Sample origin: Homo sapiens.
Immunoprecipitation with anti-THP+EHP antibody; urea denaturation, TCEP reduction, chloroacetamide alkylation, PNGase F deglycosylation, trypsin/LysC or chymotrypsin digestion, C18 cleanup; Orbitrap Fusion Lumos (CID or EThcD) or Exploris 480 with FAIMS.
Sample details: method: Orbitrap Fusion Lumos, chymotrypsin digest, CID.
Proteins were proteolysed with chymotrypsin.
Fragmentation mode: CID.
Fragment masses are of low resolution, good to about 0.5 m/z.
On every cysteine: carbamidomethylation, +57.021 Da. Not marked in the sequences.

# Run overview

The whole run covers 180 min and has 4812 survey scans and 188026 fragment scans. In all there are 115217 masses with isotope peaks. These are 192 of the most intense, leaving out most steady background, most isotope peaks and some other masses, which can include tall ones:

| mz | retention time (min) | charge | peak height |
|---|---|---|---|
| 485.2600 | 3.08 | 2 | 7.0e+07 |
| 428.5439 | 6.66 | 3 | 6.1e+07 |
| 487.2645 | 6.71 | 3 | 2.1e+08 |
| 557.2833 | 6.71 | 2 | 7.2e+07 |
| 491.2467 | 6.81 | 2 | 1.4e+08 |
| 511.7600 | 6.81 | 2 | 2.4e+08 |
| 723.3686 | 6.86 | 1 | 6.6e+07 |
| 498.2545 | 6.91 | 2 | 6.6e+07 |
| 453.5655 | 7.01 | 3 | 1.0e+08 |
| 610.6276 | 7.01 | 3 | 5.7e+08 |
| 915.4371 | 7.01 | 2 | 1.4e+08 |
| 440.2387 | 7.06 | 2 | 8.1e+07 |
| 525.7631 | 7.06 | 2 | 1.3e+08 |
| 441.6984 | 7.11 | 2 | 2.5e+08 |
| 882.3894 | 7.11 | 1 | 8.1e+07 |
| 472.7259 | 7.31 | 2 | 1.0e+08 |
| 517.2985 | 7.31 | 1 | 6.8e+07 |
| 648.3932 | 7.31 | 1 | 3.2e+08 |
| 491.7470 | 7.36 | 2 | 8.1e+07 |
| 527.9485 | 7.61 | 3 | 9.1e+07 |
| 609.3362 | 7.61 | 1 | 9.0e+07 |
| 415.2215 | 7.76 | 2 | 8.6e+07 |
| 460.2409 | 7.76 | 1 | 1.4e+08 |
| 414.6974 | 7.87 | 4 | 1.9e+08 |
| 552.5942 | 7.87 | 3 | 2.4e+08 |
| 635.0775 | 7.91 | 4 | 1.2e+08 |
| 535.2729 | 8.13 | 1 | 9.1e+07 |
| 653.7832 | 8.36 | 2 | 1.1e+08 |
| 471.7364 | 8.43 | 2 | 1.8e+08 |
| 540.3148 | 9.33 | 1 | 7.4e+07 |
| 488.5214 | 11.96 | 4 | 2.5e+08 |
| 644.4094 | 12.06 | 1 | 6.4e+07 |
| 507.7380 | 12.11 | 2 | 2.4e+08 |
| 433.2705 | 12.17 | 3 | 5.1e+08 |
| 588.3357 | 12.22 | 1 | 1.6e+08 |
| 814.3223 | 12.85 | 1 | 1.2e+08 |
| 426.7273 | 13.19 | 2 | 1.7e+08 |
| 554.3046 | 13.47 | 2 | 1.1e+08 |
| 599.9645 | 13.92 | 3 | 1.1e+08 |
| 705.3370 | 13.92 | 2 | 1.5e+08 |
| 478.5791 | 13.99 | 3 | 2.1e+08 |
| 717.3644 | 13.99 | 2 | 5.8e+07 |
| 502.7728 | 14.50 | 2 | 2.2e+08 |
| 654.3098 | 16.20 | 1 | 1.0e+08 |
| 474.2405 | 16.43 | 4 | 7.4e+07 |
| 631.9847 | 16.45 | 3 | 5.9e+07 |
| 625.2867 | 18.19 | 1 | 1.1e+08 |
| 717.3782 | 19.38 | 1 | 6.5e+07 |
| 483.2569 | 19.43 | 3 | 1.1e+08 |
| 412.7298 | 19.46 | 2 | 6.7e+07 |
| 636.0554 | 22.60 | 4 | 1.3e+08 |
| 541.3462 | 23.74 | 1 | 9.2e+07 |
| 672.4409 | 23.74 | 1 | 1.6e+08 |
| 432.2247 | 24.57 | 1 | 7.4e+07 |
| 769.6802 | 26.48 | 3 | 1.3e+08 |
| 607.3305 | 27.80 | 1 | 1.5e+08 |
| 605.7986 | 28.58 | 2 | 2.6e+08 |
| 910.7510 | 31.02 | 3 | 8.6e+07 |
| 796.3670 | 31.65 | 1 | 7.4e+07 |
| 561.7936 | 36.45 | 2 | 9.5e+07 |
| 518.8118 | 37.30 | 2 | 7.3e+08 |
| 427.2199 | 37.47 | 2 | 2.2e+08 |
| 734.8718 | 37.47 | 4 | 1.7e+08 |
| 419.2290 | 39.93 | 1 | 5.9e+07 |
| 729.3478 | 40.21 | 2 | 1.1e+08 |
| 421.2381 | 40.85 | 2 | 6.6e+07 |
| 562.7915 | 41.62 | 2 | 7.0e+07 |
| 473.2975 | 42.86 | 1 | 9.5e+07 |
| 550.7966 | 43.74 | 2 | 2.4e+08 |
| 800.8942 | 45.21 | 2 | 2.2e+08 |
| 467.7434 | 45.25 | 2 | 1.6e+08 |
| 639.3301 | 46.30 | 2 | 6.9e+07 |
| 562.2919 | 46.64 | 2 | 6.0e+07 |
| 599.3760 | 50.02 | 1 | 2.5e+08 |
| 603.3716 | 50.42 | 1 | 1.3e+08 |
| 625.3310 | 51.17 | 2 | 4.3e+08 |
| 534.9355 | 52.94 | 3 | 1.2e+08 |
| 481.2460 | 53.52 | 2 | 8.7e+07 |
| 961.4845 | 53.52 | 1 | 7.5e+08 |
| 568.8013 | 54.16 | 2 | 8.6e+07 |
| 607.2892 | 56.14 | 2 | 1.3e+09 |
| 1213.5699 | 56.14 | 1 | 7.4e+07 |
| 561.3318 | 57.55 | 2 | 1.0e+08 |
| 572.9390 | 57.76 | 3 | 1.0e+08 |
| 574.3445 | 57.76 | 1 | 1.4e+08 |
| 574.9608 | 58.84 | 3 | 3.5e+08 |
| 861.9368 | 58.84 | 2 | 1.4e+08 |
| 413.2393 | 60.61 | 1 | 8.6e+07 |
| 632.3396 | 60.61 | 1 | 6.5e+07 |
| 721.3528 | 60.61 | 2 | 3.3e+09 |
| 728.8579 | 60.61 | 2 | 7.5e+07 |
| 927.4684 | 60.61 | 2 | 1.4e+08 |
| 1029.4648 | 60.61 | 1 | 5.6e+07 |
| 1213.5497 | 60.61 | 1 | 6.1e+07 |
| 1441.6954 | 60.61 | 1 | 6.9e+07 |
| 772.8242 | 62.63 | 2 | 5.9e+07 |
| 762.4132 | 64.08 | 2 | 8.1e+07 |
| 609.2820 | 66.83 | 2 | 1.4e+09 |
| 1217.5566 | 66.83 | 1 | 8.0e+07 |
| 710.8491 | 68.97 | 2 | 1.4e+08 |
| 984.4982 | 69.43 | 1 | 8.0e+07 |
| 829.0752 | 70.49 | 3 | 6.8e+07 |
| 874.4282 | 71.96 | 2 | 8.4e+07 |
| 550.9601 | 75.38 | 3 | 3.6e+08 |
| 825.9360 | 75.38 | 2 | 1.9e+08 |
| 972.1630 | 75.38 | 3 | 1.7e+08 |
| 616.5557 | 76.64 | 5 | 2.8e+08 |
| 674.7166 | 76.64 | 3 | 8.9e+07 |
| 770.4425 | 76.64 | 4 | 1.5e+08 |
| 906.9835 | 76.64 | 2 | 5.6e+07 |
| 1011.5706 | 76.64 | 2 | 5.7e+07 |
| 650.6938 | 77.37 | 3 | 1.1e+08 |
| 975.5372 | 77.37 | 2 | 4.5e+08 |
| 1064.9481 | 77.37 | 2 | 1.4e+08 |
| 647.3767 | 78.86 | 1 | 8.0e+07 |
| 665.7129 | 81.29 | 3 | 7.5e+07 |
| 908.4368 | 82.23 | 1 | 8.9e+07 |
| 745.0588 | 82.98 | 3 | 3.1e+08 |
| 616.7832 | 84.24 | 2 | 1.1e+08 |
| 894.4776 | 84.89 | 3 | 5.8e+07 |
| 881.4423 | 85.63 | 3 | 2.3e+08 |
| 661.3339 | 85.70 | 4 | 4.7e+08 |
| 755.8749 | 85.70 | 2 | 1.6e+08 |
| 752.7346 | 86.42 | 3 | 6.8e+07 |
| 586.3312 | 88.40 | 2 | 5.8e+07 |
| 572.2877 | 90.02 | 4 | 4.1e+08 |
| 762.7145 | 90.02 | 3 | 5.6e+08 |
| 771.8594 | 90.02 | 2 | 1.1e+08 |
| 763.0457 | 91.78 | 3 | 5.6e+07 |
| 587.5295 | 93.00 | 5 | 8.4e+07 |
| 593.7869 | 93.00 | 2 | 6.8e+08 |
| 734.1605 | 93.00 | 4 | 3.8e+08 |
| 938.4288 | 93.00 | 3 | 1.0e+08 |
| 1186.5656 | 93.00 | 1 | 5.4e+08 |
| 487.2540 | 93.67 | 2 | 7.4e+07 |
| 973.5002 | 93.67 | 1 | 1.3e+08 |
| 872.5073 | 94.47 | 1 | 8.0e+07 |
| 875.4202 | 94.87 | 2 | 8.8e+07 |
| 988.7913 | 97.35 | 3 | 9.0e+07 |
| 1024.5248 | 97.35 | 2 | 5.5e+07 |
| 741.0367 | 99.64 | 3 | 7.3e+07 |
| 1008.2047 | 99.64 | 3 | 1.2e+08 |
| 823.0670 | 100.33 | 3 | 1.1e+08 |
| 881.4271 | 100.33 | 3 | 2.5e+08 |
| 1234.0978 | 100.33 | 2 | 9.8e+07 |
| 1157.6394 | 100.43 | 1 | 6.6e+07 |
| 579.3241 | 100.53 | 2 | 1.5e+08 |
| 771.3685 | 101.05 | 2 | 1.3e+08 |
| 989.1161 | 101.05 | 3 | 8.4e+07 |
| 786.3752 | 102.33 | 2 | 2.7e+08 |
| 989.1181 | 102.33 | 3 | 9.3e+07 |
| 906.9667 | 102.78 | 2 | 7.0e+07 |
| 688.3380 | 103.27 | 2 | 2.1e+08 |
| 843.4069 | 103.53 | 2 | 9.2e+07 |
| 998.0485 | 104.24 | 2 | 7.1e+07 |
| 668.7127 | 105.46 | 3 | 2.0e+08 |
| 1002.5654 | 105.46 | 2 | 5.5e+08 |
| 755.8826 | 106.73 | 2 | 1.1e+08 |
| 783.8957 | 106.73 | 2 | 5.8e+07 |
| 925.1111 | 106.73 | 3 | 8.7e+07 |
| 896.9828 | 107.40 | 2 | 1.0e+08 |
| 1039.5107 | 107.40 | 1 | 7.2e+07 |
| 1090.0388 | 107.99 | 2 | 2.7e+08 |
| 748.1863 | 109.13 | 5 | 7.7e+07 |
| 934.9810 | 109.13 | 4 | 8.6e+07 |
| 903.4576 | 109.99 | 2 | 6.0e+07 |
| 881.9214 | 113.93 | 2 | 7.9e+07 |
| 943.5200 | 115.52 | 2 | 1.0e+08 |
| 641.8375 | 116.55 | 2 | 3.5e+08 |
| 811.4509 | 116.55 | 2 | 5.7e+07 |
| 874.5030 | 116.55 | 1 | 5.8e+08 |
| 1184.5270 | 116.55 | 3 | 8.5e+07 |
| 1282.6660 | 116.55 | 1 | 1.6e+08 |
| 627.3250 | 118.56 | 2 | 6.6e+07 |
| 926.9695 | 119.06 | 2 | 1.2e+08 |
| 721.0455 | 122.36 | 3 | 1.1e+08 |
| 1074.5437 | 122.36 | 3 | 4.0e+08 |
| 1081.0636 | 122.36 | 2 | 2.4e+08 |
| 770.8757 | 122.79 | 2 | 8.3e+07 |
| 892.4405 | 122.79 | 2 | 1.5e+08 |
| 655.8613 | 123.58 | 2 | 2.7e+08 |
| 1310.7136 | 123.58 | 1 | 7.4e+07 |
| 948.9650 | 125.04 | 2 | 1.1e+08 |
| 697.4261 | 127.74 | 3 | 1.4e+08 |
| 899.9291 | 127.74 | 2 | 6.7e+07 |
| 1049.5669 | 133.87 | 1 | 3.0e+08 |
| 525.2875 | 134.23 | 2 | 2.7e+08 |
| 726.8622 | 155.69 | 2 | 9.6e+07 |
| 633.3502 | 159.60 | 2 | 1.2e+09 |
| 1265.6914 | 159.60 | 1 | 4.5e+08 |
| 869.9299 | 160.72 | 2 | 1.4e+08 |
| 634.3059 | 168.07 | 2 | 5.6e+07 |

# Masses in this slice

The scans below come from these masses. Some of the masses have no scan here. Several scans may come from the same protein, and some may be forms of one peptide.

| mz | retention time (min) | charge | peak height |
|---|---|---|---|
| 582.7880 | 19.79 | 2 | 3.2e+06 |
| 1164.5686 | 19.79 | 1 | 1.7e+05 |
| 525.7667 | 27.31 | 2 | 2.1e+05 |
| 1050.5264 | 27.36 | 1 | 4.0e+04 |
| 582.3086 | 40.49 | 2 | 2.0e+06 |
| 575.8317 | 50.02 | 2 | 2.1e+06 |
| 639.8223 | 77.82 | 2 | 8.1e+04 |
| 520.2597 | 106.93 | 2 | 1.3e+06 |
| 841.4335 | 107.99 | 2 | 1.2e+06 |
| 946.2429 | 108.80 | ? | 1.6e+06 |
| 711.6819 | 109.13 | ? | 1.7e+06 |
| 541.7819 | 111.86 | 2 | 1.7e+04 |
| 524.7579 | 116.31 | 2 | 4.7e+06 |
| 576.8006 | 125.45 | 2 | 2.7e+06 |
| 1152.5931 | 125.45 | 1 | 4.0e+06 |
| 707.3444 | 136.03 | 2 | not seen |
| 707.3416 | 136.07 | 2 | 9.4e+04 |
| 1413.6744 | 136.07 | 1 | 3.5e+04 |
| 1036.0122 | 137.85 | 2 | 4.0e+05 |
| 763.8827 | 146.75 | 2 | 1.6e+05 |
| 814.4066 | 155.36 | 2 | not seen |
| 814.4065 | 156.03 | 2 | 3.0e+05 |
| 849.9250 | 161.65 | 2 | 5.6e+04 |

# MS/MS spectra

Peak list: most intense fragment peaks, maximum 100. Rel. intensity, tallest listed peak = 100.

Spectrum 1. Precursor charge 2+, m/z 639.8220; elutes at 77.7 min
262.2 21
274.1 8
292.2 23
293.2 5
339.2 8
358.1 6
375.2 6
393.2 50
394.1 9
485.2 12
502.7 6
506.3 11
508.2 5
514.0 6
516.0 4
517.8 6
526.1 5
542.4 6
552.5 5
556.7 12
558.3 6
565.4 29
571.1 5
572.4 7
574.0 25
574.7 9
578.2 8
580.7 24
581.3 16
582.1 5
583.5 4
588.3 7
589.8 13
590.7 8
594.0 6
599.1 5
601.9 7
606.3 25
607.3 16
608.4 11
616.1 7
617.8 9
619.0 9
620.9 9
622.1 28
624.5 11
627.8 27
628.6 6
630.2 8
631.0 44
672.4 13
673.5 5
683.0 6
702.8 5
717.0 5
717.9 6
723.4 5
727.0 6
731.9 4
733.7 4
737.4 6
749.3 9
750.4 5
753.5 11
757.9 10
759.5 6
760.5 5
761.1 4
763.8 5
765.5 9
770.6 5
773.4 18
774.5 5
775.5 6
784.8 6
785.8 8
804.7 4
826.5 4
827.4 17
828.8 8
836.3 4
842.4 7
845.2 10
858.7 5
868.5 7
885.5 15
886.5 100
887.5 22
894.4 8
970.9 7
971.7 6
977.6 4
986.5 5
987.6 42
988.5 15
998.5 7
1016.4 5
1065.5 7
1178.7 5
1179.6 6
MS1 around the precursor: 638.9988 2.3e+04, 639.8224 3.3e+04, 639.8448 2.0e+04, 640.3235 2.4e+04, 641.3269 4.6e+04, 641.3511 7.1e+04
Peak labels:
b8	886.5
y3	393.2
p-H2O 2+	631.0
b9	987.6
y2	292.2
b8 isotope	887.5
b7	773.4
y5	607.3
b9 isotope	988.5
b6	672.4
y4	506.3
y3 isotope	394.1
y7	765.5
y8	894.4
y2-H2O	274.1
b8-H2O	868.5
y3-H2O	375.2
b6 isotope	673.5
b7 isotope	774.5
Hits:
#1 N[+0.9840]LRESATITCL [98%]
Source protein: Immunoglobulin heavy constant mu (IGHM, P01871) (or a close relative)

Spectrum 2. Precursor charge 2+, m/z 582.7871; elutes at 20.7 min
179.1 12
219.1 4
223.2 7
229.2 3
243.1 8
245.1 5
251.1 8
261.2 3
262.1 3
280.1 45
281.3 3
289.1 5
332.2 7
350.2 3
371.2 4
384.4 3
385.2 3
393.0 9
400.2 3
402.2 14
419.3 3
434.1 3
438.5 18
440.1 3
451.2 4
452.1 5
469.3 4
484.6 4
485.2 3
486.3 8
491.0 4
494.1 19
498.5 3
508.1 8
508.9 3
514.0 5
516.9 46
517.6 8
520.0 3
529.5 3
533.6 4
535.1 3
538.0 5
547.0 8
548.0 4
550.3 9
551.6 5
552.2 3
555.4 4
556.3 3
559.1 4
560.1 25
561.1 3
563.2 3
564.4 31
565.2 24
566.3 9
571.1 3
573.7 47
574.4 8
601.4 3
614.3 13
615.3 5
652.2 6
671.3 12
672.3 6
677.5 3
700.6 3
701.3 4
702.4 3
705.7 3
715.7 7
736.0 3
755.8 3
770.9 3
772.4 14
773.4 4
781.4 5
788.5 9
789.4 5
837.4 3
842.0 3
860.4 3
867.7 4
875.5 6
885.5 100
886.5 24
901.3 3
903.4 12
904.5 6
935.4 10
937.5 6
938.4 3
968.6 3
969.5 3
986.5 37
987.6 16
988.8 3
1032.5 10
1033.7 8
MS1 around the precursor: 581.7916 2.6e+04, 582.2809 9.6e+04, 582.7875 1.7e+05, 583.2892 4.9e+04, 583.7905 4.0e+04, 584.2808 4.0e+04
Peak labels:
b8	885.5
p-H2O 2+	573.7
y9-H2O 2+	516.9
y2	280.1
b9	986.5
b8 isotope	886.5
b9 2+ or y4	494.1
b9 isotope	987.6
b7	772.4
b6	671.3
y1	179.1
y9-H2O	1032.5
y8	937.5
b6 isotope	672.3
y7	781.4
b7 isotope	773.4
y2-H2O	262.1
b9-H2O	968.6
y8 isotope	938.4
Hits:
#1 NLRESATITC [99%]
Source protein: Immunoglobulin heavy constant mu (IGHM, P01871) (or a close relative)

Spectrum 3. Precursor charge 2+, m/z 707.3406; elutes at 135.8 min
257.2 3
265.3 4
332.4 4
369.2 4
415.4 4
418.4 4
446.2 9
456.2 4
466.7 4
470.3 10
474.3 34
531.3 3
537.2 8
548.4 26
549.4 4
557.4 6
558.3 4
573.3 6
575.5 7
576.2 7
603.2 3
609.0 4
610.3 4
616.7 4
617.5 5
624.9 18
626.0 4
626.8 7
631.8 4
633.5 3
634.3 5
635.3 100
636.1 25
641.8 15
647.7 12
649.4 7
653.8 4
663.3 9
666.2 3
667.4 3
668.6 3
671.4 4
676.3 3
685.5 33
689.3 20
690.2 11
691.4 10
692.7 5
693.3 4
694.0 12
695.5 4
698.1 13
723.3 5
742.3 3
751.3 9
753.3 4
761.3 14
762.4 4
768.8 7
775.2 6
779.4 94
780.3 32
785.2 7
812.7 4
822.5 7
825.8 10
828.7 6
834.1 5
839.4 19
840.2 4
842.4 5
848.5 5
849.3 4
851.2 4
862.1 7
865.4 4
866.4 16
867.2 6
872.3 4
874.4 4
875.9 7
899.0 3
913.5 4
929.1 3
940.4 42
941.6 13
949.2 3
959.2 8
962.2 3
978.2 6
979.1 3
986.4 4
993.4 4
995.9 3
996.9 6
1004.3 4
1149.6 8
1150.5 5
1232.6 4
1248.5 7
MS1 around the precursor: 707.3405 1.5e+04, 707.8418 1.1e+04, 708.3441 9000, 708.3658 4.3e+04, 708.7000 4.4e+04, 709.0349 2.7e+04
Peak labels:
y6	635.3
b7	779.4
y9	940.4
b4	474.3
b7 isotope	780.3
y5	548.4
y6 isotope	636.1
y8	839.4
b8	866.4
b7-H2O	761.3
p-H2O 2+	698.1
y9 isotope	941.6
a4	446.2
b11	1149.6
b8 isotope	867.2
b8-H2O	848.5
b11 isotope	1150.5
y5 isotope	549.4
b4-H2O	456.2
b7-H2O isotope	762.4
y8 isotope	840.2
Hits:
#1 TCLVTGFSPADVF [99%]
Source protein: Immunoglobulin heavy constant mu (IGHM, P01871) (or a close relative)

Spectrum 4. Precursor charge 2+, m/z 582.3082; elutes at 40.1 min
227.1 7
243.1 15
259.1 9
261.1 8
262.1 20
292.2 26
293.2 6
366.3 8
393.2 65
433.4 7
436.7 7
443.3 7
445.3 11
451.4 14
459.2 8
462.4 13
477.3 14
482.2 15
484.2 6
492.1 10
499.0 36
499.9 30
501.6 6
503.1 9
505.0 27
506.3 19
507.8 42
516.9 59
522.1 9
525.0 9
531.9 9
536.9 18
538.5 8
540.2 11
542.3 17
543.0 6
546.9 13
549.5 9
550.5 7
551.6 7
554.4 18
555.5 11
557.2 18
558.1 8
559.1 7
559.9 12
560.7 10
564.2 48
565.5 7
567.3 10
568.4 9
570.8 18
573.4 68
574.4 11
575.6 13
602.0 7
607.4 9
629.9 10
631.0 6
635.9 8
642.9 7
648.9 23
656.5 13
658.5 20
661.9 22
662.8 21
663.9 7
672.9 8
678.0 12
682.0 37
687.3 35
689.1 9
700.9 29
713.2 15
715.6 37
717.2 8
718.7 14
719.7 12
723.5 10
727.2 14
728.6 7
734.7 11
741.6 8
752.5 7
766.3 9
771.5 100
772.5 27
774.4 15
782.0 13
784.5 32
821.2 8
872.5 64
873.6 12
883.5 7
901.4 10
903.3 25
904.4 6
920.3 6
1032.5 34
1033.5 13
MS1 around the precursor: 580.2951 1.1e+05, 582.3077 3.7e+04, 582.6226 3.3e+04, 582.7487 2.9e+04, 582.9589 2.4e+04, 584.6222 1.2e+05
Relative to scan 1, this peptide measures about 115.03 Da lighter. Shared peaks include scan 1's y2, y3, y4 and y5. Moved by the same mass: that scan's b7 to 658.5 (b6 here), b8 to 771.5 (b7 here), b9 to 872.5 (b8 here).
Peak labels:
b7	771.5
p-H2O 2+	573.4
y3	393.2
b8	872.5
b9 2+ or y9-H2O 2+	516.9
b9	1032.5
b7 isotope	772.5
y2	292.2
b6	658.5
y4	506.3
b8 isotope	873.6
y5	607.4
Hits:
#1 LRESATITCL [55%]
#2 TKNQVSLTCL [40%]
Source protein: Immunoglobulin heavy constant mu (IGHM, P01871) (or a close relative), if the peptide is right

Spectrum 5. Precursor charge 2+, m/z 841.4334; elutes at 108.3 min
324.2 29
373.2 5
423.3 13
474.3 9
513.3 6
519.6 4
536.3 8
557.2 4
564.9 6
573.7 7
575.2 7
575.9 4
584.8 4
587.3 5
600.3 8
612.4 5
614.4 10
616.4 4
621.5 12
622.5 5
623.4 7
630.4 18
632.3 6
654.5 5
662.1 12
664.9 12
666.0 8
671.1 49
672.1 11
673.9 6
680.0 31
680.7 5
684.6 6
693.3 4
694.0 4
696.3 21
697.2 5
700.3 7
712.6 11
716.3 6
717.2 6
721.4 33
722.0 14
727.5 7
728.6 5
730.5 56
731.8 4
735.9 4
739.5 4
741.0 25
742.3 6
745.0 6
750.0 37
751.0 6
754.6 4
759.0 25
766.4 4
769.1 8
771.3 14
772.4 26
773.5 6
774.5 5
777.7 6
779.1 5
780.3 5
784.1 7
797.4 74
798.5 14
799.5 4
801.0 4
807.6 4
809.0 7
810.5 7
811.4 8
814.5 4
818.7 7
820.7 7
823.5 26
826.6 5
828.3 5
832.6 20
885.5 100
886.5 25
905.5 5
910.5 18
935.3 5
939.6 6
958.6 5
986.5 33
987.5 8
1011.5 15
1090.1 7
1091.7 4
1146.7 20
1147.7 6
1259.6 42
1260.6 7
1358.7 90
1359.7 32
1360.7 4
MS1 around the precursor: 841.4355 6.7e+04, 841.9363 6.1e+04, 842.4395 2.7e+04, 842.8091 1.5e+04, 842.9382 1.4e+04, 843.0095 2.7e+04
Relative to scan 2, this peptide measures about 517.29 Da heavier. Shared peaks include that scan's b7, b8 and b9. Shifted by that mass: that scan's y1 to 696.3 (y6 here), y2 to 797.4 (y7 here).
Peak labels:
b8	885.5
b12	1358.7
y7	797.4
b13 2+	730.5
b11	1259.6
b9	986.5
b12 isotope	1359.7
b12 2+	680.0
y3	324.2
b7	772.4
b14 2+	759.0
b8 isotope	886.5
y6	696.3
b10	1146.7
p-H2O 2+	832.6
b11 2+	630.4
y8	910.5
y9	1011.5
y7 isotope	798.5
y4	423.3
y5	536.3
b5	600.3
b9 isotope	987.5
b11 isotope	1260.6
b4	513.3
b7 isotope	773.5
b10 isotope	1147.7
y6 isotope	697.2
Hits:
#1 NLRESATITCLVTGF [99%]
Source protein: Immunoglobulin heavy constant mu (IGHM, P01871) (or a close relative)

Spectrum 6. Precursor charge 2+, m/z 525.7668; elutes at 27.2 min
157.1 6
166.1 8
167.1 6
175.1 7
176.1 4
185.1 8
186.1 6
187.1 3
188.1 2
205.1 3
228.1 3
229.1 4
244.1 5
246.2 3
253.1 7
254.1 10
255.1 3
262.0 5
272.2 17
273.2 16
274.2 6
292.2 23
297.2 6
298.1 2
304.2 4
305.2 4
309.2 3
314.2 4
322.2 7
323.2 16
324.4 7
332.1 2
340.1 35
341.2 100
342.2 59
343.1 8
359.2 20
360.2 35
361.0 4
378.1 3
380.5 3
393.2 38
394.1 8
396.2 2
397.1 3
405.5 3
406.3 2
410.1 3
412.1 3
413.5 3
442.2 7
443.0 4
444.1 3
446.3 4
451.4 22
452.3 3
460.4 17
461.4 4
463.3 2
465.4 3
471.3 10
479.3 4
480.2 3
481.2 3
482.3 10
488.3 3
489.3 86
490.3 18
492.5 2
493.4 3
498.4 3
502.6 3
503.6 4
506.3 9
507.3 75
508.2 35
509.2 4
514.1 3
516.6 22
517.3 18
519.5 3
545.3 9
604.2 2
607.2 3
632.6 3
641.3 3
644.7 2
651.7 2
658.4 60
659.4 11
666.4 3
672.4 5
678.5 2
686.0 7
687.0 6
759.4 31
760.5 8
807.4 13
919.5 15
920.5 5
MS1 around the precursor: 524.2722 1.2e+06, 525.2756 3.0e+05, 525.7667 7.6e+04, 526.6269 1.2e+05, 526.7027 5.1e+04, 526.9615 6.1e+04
Against scan 1, this peptide measures about 228.11 Da lighter. The peaks in common include scan 1's y2, y3 and y4. Moved by the same mass: that scan's b7 to 545.3 (b5 here), b8 to 658.4 (b6 here), b9 to 759.4 (b7 here).
Peak labels:
b6	658.4
y3	393.2
b7	759.4
y2	292.2
p-H2O 2+	516.6
b8 2+	460.4
b8	919.5
b6 isotope	659.4
b5	545.3
y4	506.3
y3 isotope	394.1
b7 isotope	760.5
b8 isotope	920.5
y4-H2O	488.3
b6-NH3	641.3
Hits:
#1 RESATITCL [99%]
Source protein: Immunoglobulin heavy constant mu (IGHM, P01871) (or a close relative)

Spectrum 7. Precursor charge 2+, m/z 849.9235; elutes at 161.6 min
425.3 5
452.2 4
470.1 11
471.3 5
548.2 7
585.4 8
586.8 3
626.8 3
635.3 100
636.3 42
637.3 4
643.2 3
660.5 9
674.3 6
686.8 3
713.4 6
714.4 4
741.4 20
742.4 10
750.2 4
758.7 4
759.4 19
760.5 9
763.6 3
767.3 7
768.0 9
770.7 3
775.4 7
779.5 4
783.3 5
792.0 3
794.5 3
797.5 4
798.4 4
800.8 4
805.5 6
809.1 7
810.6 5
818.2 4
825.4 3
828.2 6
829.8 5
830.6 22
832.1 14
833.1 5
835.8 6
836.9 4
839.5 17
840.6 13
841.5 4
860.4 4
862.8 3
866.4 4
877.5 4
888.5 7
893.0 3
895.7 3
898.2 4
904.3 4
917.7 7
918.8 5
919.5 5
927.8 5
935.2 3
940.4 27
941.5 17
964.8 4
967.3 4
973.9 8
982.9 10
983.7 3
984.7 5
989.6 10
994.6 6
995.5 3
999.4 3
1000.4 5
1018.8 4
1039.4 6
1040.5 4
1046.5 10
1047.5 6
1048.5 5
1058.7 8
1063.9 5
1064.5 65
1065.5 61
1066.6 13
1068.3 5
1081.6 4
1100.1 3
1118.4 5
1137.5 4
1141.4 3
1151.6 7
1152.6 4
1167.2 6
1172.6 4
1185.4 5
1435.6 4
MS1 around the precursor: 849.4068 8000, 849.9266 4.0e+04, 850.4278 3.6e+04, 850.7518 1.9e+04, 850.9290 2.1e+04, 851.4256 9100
Relative to scan 3, the neutral mass is about 285.17 Da heavier. Shared peaks include that scan's y5, y6, y8 and y9. Shifted by that mass: that scan's b4 to 759.4 (b7 here), b7 to 1064.5 (b10 here), b8 to 1151.6 (b11 here).
Peak labels:
y6	635.3
b10	1064.5
y6 isotope	636.3
y9	940.4
b7-H2O	741.4
b7	759.4
y8	839.5
y9 isotope	941.5
b7-H2O isotope	742.4
b10-H2O	1046.5
b7 isotope	760.5
b6	660.5
y5	548.2
b11	1151.6
b10-H2O isotope	1047.5
y10	1039.4
y10 isotope	1040.5
b8	860.4
Hits:
#1 ATITCLVTGFSPADVF [90%]
Source protein: Immunoglobulin heavy constant mu (IGHM, P01871) (or a close relative)

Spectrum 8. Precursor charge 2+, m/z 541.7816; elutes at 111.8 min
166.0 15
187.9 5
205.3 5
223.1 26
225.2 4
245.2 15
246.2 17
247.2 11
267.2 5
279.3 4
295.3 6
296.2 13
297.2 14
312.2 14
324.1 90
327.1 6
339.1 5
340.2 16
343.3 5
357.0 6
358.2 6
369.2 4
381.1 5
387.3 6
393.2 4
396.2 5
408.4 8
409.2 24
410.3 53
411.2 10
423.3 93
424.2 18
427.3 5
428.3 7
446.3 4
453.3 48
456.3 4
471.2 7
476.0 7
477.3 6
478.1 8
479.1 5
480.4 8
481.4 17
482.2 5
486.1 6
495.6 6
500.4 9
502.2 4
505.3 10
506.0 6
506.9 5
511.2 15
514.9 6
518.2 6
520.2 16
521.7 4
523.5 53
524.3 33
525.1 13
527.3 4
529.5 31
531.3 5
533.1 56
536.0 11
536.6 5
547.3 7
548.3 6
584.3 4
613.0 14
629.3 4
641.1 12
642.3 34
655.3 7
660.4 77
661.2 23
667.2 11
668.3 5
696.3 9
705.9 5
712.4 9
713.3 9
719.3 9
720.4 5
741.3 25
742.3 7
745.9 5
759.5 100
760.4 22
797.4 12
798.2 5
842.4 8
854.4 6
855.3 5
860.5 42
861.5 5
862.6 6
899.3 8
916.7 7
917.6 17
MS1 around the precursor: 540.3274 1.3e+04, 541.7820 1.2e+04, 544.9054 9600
Compared with scan 5, this peptide measures about 599.30 Da lighter. The peaks in common include scan 5's y3, y4, y6 and y7. Moved by the same mass: scan 5's b9 to 387.3 (b4 here), b10 to 547.3 (b5 here), b11 to 660.4 (b6 here), b12 to 759.5 (b7 here).
Peak labels:
b7	759.5
y4	423.3
y3	324.1
b6	660.4
p-H2O 2+	533.1
b8	860.5
b6-H2O	642.3
y2	223.1
b6 isotope	661.2
b7 isotope	760.4
y4 isotope	424.2
b9	917.6
y1	166.0
y7	797.4
y6	696.3
b8-H2O	842.4
b5	547.3
b4	387.3
b8 isotope	861.5
b4-H2O	369.2
Hits:
#1 ATITCLVTGF [99%]
Source protein: Immunoglobulin heavy constant mu (IGHM, P01871) (or a close relative)

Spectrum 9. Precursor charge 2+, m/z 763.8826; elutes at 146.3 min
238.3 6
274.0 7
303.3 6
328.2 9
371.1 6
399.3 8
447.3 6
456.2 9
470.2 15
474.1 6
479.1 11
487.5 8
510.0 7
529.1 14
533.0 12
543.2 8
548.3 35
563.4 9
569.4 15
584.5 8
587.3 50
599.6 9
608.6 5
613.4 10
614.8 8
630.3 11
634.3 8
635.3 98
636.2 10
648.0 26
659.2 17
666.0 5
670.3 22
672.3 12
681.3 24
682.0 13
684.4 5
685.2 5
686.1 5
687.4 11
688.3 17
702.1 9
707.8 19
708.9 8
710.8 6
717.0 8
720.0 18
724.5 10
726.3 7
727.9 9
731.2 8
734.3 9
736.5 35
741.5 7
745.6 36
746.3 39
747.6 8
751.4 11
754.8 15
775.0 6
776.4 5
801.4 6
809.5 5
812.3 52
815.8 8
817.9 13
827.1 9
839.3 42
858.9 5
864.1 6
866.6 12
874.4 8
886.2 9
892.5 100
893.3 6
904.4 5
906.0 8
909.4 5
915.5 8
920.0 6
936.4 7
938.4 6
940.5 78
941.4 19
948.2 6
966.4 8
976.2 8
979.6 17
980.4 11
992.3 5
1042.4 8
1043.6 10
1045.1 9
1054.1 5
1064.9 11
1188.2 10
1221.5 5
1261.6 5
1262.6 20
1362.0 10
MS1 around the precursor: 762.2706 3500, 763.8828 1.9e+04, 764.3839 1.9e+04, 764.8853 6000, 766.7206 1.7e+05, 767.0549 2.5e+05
Against scan 3, the neutral mass is about 113.08 Da heavier. Shared peaks include that scan's y5, y6, y8 and y9. Moved by the same mass: that scan's b4 to 587.3 (b5 here), b7 to 892.5 (b8 here), b8 to 979.6 (b9 here), b11 to 1262.6 (b12 here).
Peak labels:
b8	892.5
y6	635.3
y9	940.5
b5	587.3
y8	839.3
b7	745.6
y5	548.3
b6-H2O	670.3
b12	1262.6
y9 isotope	941.4
b6	688.3
b9	979.6
p-H2O 2+	754.8
b4-H2O	470.2
b5-H2O	569.4
b9 isotope	980.4
y6 isotope	636.2
b8-H2O	874.4
b8 isotope	893.3
Hits:
#1 ITCLVTGFSPADVF [99%]
Source protein: Immunoglobulin heavy constant mu (IGHM, P01871) (or a close relative)

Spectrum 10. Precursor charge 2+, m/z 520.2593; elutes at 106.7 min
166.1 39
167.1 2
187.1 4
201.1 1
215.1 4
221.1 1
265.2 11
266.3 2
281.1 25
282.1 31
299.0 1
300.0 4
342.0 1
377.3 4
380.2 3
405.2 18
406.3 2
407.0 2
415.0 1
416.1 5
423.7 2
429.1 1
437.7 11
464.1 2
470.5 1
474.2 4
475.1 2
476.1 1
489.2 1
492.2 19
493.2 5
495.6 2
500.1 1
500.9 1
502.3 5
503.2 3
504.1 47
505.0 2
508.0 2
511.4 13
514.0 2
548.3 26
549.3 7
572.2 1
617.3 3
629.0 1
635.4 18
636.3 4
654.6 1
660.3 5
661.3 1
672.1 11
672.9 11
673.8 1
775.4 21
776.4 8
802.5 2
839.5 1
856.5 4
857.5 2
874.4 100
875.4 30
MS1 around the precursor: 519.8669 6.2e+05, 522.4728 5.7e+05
Against scan 3, the neutral mass is about 374.16 Da lighter. Shared peaks include that scan's y5 and y6. Moved by the same mass: that scan's b7 to 405.2 (b4 here), b8 to 492.2 (b5 here), b11 to 775.4 (b8 here).
Peak labels:
b9	874.4
y1	166.1
b9 isotope	875.4
y5	548.3
b8	775.4
b5	492.2
y6	635.4
b4	405.2
p-H2O 2+	511.4
y2	265.2
b8 isotope	776.4
y5 isotope	549.3
b5 isotope	493.2
b7	660.3
b5-H2O	474.2
b9-H2O	856.5
a4	377.3
y6 isotope	636.3
y3	380.2
y6-H2O	617.3
b9-H2O isotope	857.5
b4 isotope	406.3
b5-H2O isotope	475.1
b7 isotope	661.3
Hits:
#1 VTGFSPADVF [99%]
Source protein: Immunoglobulin heavy constant mu (IGHM, P01871) (or a close relative)

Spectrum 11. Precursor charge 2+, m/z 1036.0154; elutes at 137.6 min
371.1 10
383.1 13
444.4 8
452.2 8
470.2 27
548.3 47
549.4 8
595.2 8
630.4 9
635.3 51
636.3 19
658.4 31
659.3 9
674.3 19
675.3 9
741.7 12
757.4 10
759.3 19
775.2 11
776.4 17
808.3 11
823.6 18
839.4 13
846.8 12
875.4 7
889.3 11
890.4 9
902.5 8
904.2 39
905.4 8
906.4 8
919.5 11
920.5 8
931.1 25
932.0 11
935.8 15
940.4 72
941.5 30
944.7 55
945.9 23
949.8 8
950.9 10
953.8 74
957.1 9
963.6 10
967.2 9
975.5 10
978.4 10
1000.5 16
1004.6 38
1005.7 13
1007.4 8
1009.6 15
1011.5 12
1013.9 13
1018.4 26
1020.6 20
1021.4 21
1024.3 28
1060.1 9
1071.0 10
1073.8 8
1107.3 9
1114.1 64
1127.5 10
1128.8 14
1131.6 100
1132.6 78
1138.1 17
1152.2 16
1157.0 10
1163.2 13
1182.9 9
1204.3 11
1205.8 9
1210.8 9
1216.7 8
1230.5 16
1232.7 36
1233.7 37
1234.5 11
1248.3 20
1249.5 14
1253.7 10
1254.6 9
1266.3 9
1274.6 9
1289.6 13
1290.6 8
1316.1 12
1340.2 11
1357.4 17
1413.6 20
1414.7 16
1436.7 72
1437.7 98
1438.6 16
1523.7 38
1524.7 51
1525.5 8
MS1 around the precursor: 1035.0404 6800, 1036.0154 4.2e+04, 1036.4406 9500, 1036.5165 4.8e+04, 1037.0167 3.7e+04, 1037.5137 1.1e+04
Compared with scan 7, this peptide measures about 372.18 Da heavier. Shared peaks include scan 7's y5, y6, y8 and y9. Moved by the same mass: scan 7's b7 to 1131.6 (b10 here), b8 to 1232.7 (b11 here), b10 to 1436.7 (b13 here), b11 to 1523.7 (b14 here).
Peak labels:
b10	1131.6
b10 isotope	1132.6
b18 2+	953.8
y9	940.4
b13	1436.7
y6	635.3
y5	548.3
b17 2+	904.2
b14	1523.7
b11	1232.7
b6	658.4
y9 isotope	941.5
y13	1413.6
b7	759.3
y6 isotope	636.3
y13 isotope	1414.7
b12	1289.6
y8	839.4
b8	919.5
a6	630.4
b6 isotope	659.3
y5 isotope	549.4
b8-NH3	902.5
b12 isotope	1290.6
b4	444.4
b8 isotope	920.5
Hits:
#1 RESATITCLVTGFSPADVF [99%]
Source protein: Immunoglobulin heavy constant mu (IGHM, P01871) (or a close relative)

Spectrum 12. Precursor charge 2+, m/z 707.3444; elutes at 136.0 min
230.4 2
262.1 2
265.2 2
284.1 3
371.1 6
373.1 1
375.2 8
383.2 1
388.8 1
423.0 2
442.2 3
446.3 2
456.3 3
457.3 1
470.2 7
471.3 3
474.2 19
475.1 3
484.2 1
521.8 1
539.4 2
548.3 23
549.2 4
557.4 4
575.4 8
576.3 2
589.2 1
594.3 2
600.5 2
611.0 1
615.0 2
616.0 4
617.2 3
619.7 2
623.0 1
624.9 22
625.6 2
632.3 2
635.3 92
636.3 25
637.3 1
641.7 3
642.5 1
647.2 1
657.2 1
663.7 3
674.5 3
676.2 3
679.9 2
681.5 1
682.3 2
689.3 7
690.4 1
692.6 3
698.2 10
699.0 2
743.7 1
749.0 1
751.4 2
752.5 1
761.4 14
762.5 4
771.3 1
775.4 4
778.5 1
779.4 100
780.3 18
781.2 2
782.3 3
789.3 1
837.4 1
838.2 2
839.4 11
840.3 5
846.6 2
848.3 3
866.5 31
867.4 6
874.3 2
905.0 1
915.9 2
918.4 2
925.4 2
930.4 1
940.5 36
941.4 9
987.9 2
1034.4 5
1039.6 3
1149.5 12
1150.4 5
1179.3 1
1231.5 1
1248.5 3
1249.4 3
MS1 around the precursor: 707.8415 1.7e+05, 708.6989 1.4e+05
The same precursor as scan 3 and at about the same time. Shared peaks include that scan's b4, b7, b8, b11, y5, y6, y8 and y9.
Peak labels:
b7	779.4
y6	635.3
y9	940.5
b8	866.5
y6 isotope	636.3
y5	548.3
b4	474.2
b7 isotope	780.3
b7-H2O	761.4
b11	1149.5
y8	839.4
p-H2O 2+	698.2
y9 isotope	941.4
b5	575.4
b3	375.2
b8 isotope	867.4
b10	1034.4
y8 isotope	840.3
b11 isotope	1150.4
b7-H2O isotope	762.5
b5-H2O	557.4
y5 isotope	549.2
b12	1248.5
b4-H2O	456.3
y10	1039.6
b12 isotope	1249.4
b8-H2O	848.3
b4 isotope	475.1
y7	782.3
b6	632.3
b5 isotope	576.3
b2	262.1
a4	446.3
b4-H2O isotope	457.3
Hits:
#1 TCLVTGFSPADVF [90%]
Source protein: Immunoglobulin heavy constant mu (IGHM, P01871) (or a close relative)

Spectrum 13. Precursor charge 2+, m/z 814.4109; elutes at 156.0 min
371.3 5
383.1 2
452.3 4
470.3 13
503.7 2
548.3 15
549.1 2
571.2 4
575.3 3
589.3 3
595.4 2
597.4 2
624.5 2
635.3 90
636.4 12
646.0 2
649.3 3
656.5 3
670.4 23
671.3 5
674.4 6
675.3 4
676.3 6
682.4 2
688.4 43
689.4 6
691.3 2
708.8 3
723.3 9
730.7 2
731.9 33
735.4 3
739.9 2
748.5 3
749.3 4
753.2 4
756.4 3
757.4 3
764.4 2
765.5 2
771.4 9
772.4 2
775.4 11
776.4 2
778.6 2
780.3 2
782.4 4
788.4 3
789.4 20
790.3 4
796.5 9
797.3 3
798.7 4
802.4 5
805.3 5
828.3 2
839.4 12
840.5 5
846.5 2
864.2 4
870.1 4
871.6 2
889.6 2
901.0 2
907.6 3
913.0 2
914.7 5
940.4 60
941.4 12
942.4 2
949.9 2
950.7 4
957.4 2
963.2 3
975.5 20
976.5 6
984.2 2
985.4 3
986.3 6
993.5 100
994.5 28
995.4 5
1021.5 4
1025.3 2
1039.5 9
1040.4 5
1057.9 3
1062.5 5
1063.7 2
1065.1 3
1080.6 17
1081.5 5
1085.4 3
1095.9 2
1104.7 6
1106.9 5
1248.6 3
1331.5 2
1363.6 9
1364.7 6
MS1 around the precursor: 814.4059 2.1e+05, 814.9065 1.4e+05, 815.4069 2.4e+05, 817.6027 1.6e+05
Compared with scan 7, the neutral mass is about 71.03 Da lighter. Recurring here: scan 7's y5, y6, y8, y9 and y10. Moved by the same mass: that scan's b6 to 589.3 (b5 here), b7 to 688.4 (b6 here), b8 to 789.4 (b7 here), b10 to 993.5 (b9 here), b11 to 1080.6 (b10 here).
Peak labels:
b9	993.5
y6	635.3
y9	940.4
b6	688.4
b9 isotope	994.5
b6-H2O	670.4
b9-H2O	975.5
b7	789.4
b10	1080.6
y5	548.3
y9 isotope	941.4
y8	839.4
y6 isotope	636.4
b13	1363.6
y10	1039.5
b7-H2O	771.4
b13 isotope	1364.7
b6 isotope	689.4
b9-H2O isotope	976.5
b6-H2O isotope	671.3
b10 isotope	1081.5
y10 isotope	1040.4
y8 isotope	840.5
b10-H2O	1062.5
y10-H2O	1021.5
b7 isotope	790.3
y7	782.4
b5-H2O	571.2
b5	589.3
b12	1248.6
b7-H2O isotope	772.4
b8	846.5
b10-H2O isotope	1063.7
y5 isotope	549.1
y7-H2O	764.4
Hits:
#1 TITCLVTGFSPADVF [90%]
Source protein: Immunoglobulin heavy constant mu (IGHM, P01871) (or a close relative)

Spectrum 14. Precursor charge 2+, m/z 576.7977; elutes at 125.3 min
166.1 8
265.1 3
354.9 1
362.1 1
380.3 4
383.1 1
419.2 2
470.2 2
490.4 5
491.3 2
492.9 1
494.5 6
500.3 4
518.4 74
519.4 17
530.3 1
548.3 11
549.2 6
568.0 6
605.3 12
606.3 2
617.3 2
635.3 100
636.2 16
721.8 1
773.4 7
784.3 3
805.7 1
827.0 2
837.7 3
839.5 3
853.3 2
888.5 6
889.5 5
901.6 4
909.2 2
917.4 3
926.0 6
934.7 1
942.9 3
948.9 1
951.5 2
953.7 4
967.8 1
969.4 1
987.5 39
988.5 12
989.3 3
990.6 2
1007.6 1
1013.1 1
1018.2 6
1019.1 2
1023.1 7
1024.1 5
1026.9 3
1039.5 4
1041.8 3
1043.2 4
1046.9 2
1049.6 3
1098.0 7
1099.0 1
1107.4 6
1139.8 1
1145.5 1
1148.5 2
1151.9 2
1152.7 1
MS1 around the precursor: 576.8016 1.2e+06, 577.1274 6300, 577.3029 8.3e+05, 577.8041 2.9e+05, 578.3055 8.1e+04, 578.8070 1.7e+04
Against scan 10, the neutral mass is about 113.08 Da heavier. Shared peaks include that scan's y1, y2, y3, y5 and y6. Shifted by that mass: that scan's b4 to 518.4 (b5 here), b5 to 605.3 (b6 here), b7 to 773.4 (b8 here), b8 to 888.5 (b9 here), b9 to 987.5 (b10 here).
Peak labels:
y6	635.3
b5	518.4
b10	987.5
b5 isotope	519.4
y6 isotope	636.2
b6	605.3
b10 isotope	988.5
y5	548.3
y1	166.1
b8	773.4
b9	888.5
p-H2O 2+	568.0
a5	490.4
b5-H2O	500.3
y10	1039.5
y3	380.3
y2	265.1
y8	839.5
b6 isotope	606.3
y6-H2O	617.3
Hits:
#1 LVTGFSPADVF [90%]
Source protein: Immunoglobulin heavy constant mu (IGHM, P01871) (or a close relative)

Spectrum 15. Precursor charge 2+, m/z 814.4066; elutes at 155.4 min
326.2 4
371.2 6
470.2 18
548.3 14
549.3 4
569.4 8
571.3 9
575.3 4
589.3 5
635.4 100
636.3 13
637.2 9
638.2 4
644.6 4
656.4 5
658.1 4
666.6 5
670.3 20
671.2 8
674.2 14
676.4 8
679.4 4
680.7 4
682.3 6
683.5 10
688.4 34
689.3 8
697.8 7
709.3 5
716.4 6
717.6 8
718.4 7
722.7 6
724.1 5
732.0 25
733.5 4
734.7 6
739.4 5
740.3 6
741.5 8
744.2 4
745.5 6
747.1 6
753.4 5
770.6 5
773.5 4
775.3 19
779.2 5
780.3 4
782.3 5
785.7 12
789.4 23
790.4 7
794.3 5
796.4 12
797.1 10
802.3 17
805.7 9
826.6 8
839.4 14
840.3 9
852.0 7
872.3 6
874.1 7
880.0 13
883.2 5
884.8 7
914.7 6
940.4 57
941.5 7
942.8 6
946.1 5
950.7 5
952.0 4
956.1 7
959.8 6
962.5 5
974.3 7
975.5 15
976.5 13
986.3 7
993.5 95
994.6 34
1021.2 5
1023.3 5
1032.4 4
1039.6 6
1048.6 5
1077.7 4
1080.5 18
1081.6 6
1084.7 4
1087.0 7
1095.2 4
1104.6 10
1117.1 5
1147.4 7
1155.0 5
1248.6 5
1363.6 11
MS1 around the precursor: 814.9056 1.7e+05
The same precursor as scan 13. Shared peaks include scan 13's b12, b13, y5, y6, y7, y8, y9 and y10.
Peak labels:
y6	635.4
b9	993.5
y9	940.4
b9 isotope	994.6
b6	688.4
b7	789.4
b6-H2O	670.3
b10	1080.5
b9-H2O	975.5
y5	548.3
y8	839.4
y6 isotope	636.3
b13	1363.6
b5-H2O	571.3
y8 isotope	840.3
b6 isotope	689.3
b6-H2O isotope	671.2
y9 isotope	941.5
b7 isotope	790.4
b10 isotope	1081.6
y10	1039.6
b5	589.3
y7	782.3
b12	1248.6
y5 isotope	549.3
Hits:
#1 TITCLVTGFSPADVF [99%]
Source protein: Immunoglobulin heavy constant mu (IGHM, P01871) (or a close relative)

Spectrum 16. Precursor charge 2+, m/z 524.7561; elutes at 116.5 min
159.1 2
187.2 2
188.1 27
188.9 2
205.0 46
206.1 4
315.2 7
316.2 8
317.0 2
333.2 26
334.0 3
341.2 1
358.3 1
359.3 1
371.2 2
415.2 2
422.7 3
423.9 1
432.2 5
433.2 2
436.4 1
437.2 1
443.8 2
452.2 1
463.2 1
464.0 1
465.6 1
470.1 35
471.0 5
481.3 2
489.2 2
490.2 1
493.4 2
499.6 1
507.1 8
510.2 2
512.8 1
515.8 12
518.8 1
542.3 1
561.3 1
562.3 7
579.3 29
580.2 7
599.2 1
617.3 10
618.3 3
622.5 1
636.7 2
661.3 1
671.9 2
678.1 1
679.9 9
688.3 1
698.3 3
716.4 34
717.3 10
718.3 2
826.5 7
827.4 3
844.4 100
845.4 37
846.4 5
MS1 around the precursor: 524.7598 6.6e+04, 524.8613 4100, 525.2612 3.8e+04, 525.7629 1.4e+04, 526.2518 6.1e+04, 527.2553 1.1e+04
Peak labels:
b8	844.4
y1	205.0
b8 isotope	845.4
b5	470.1
b7	716.4
y4	579.3
y1-NH3	188.1
y2	333.2
p-H2O 2+	515.8
b6	617.3
b7 isotope	717.3
y2-NH3	316.2
y4 isotope	580.2
y2-H2O	315.2
b8-H2O	826.5
y4-NH3	562.3
y3	432.2
b5 isotope	471.0
b6 isotope	618.3
b7-H2O	698.3
Hits:
#1 SPADVFVQW [90%]
Source protein: Immunoglobulin heavy constant mu (IGHM, P01871) (or a close relative)

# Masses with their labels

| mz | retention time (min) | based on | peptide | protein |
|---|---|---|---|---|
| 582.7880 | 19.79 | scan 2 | NLRESATITC | IGHM (or a close relative) |
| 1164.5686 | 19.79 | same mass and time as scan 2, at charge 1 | NLRESATITC | IGHM (or a close relative) |
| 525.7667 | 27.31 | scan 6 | RESATITCL | IGHM (or a close relative) |
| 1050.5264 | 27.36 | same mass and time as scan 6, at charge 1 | RESATITCL | IGHM (or a close relative) |
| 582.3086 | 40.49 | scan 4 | LRESATITCL (uncertain) | IGHM (or a close relative), if the peptide is right |
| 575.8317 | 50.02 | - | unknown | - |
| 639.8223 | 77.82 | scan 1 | N[+0.9840]LRESATITCL | IGHM (or a close relative) |
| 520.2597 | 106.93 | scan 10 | VTGFSPADVF | IGHM (or a close relative) |
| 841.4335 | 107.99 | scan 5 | NLRESATITCLVTGF | IGHM (or a close relative) |
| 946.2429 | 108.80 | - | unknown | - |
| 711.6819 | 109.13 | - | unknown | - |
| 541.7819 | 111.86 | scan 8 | ATITCLVTGF | IGHM (or a close relative) |
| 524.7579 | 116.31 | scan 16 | SPADVFVQW | IGHM (or a close relative) |
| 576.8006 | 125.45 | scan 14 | LVTGFSPADVF | IGHM (or a close relative) |
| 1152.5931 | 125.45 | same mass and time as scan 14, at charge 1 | LVTGFSPADVF | IGHM (or a close relative) |
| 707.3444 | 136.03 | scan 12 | TCLVTGFSPADVF | IGHM (or a close relative) |
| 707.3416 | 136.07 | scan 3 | TCLVTGFSPADVF | IGHM (or a close relative) |
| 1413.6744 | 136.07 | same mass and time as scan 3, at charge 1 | TCLVTGFSPADVF | IGHM (or a close relative) |
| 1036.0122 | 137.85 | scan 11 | RESATITCLVTGFSPADVF | IGHM (or a close relative) |
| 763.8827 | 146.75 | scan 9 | ITCLVTGFSPADVF | IGHM (or a close relative) |
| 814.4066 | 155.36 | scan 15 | TITCLVTGFSPADVF | IGHM (or a close relative) |
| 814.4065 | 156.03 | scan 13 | TITCLVTGFSPADVF | IGHM (or a close relative) |
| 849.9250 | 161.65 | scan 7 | ATITCLVTGFSPADVF | IGHM (or a close relative) |

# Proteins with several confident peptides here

- Scans 1, 2, 3, 5, 6, 7, 8, 9, 10, 11, 12, 13, 14, 15 and 16: 13 peptides of Immunoglobulin heavy constant mu (IGHM, P01871). These scans cover residues 342-365 of its 474 residues. Each could also come from a close relative. Scan 4 may belong here too.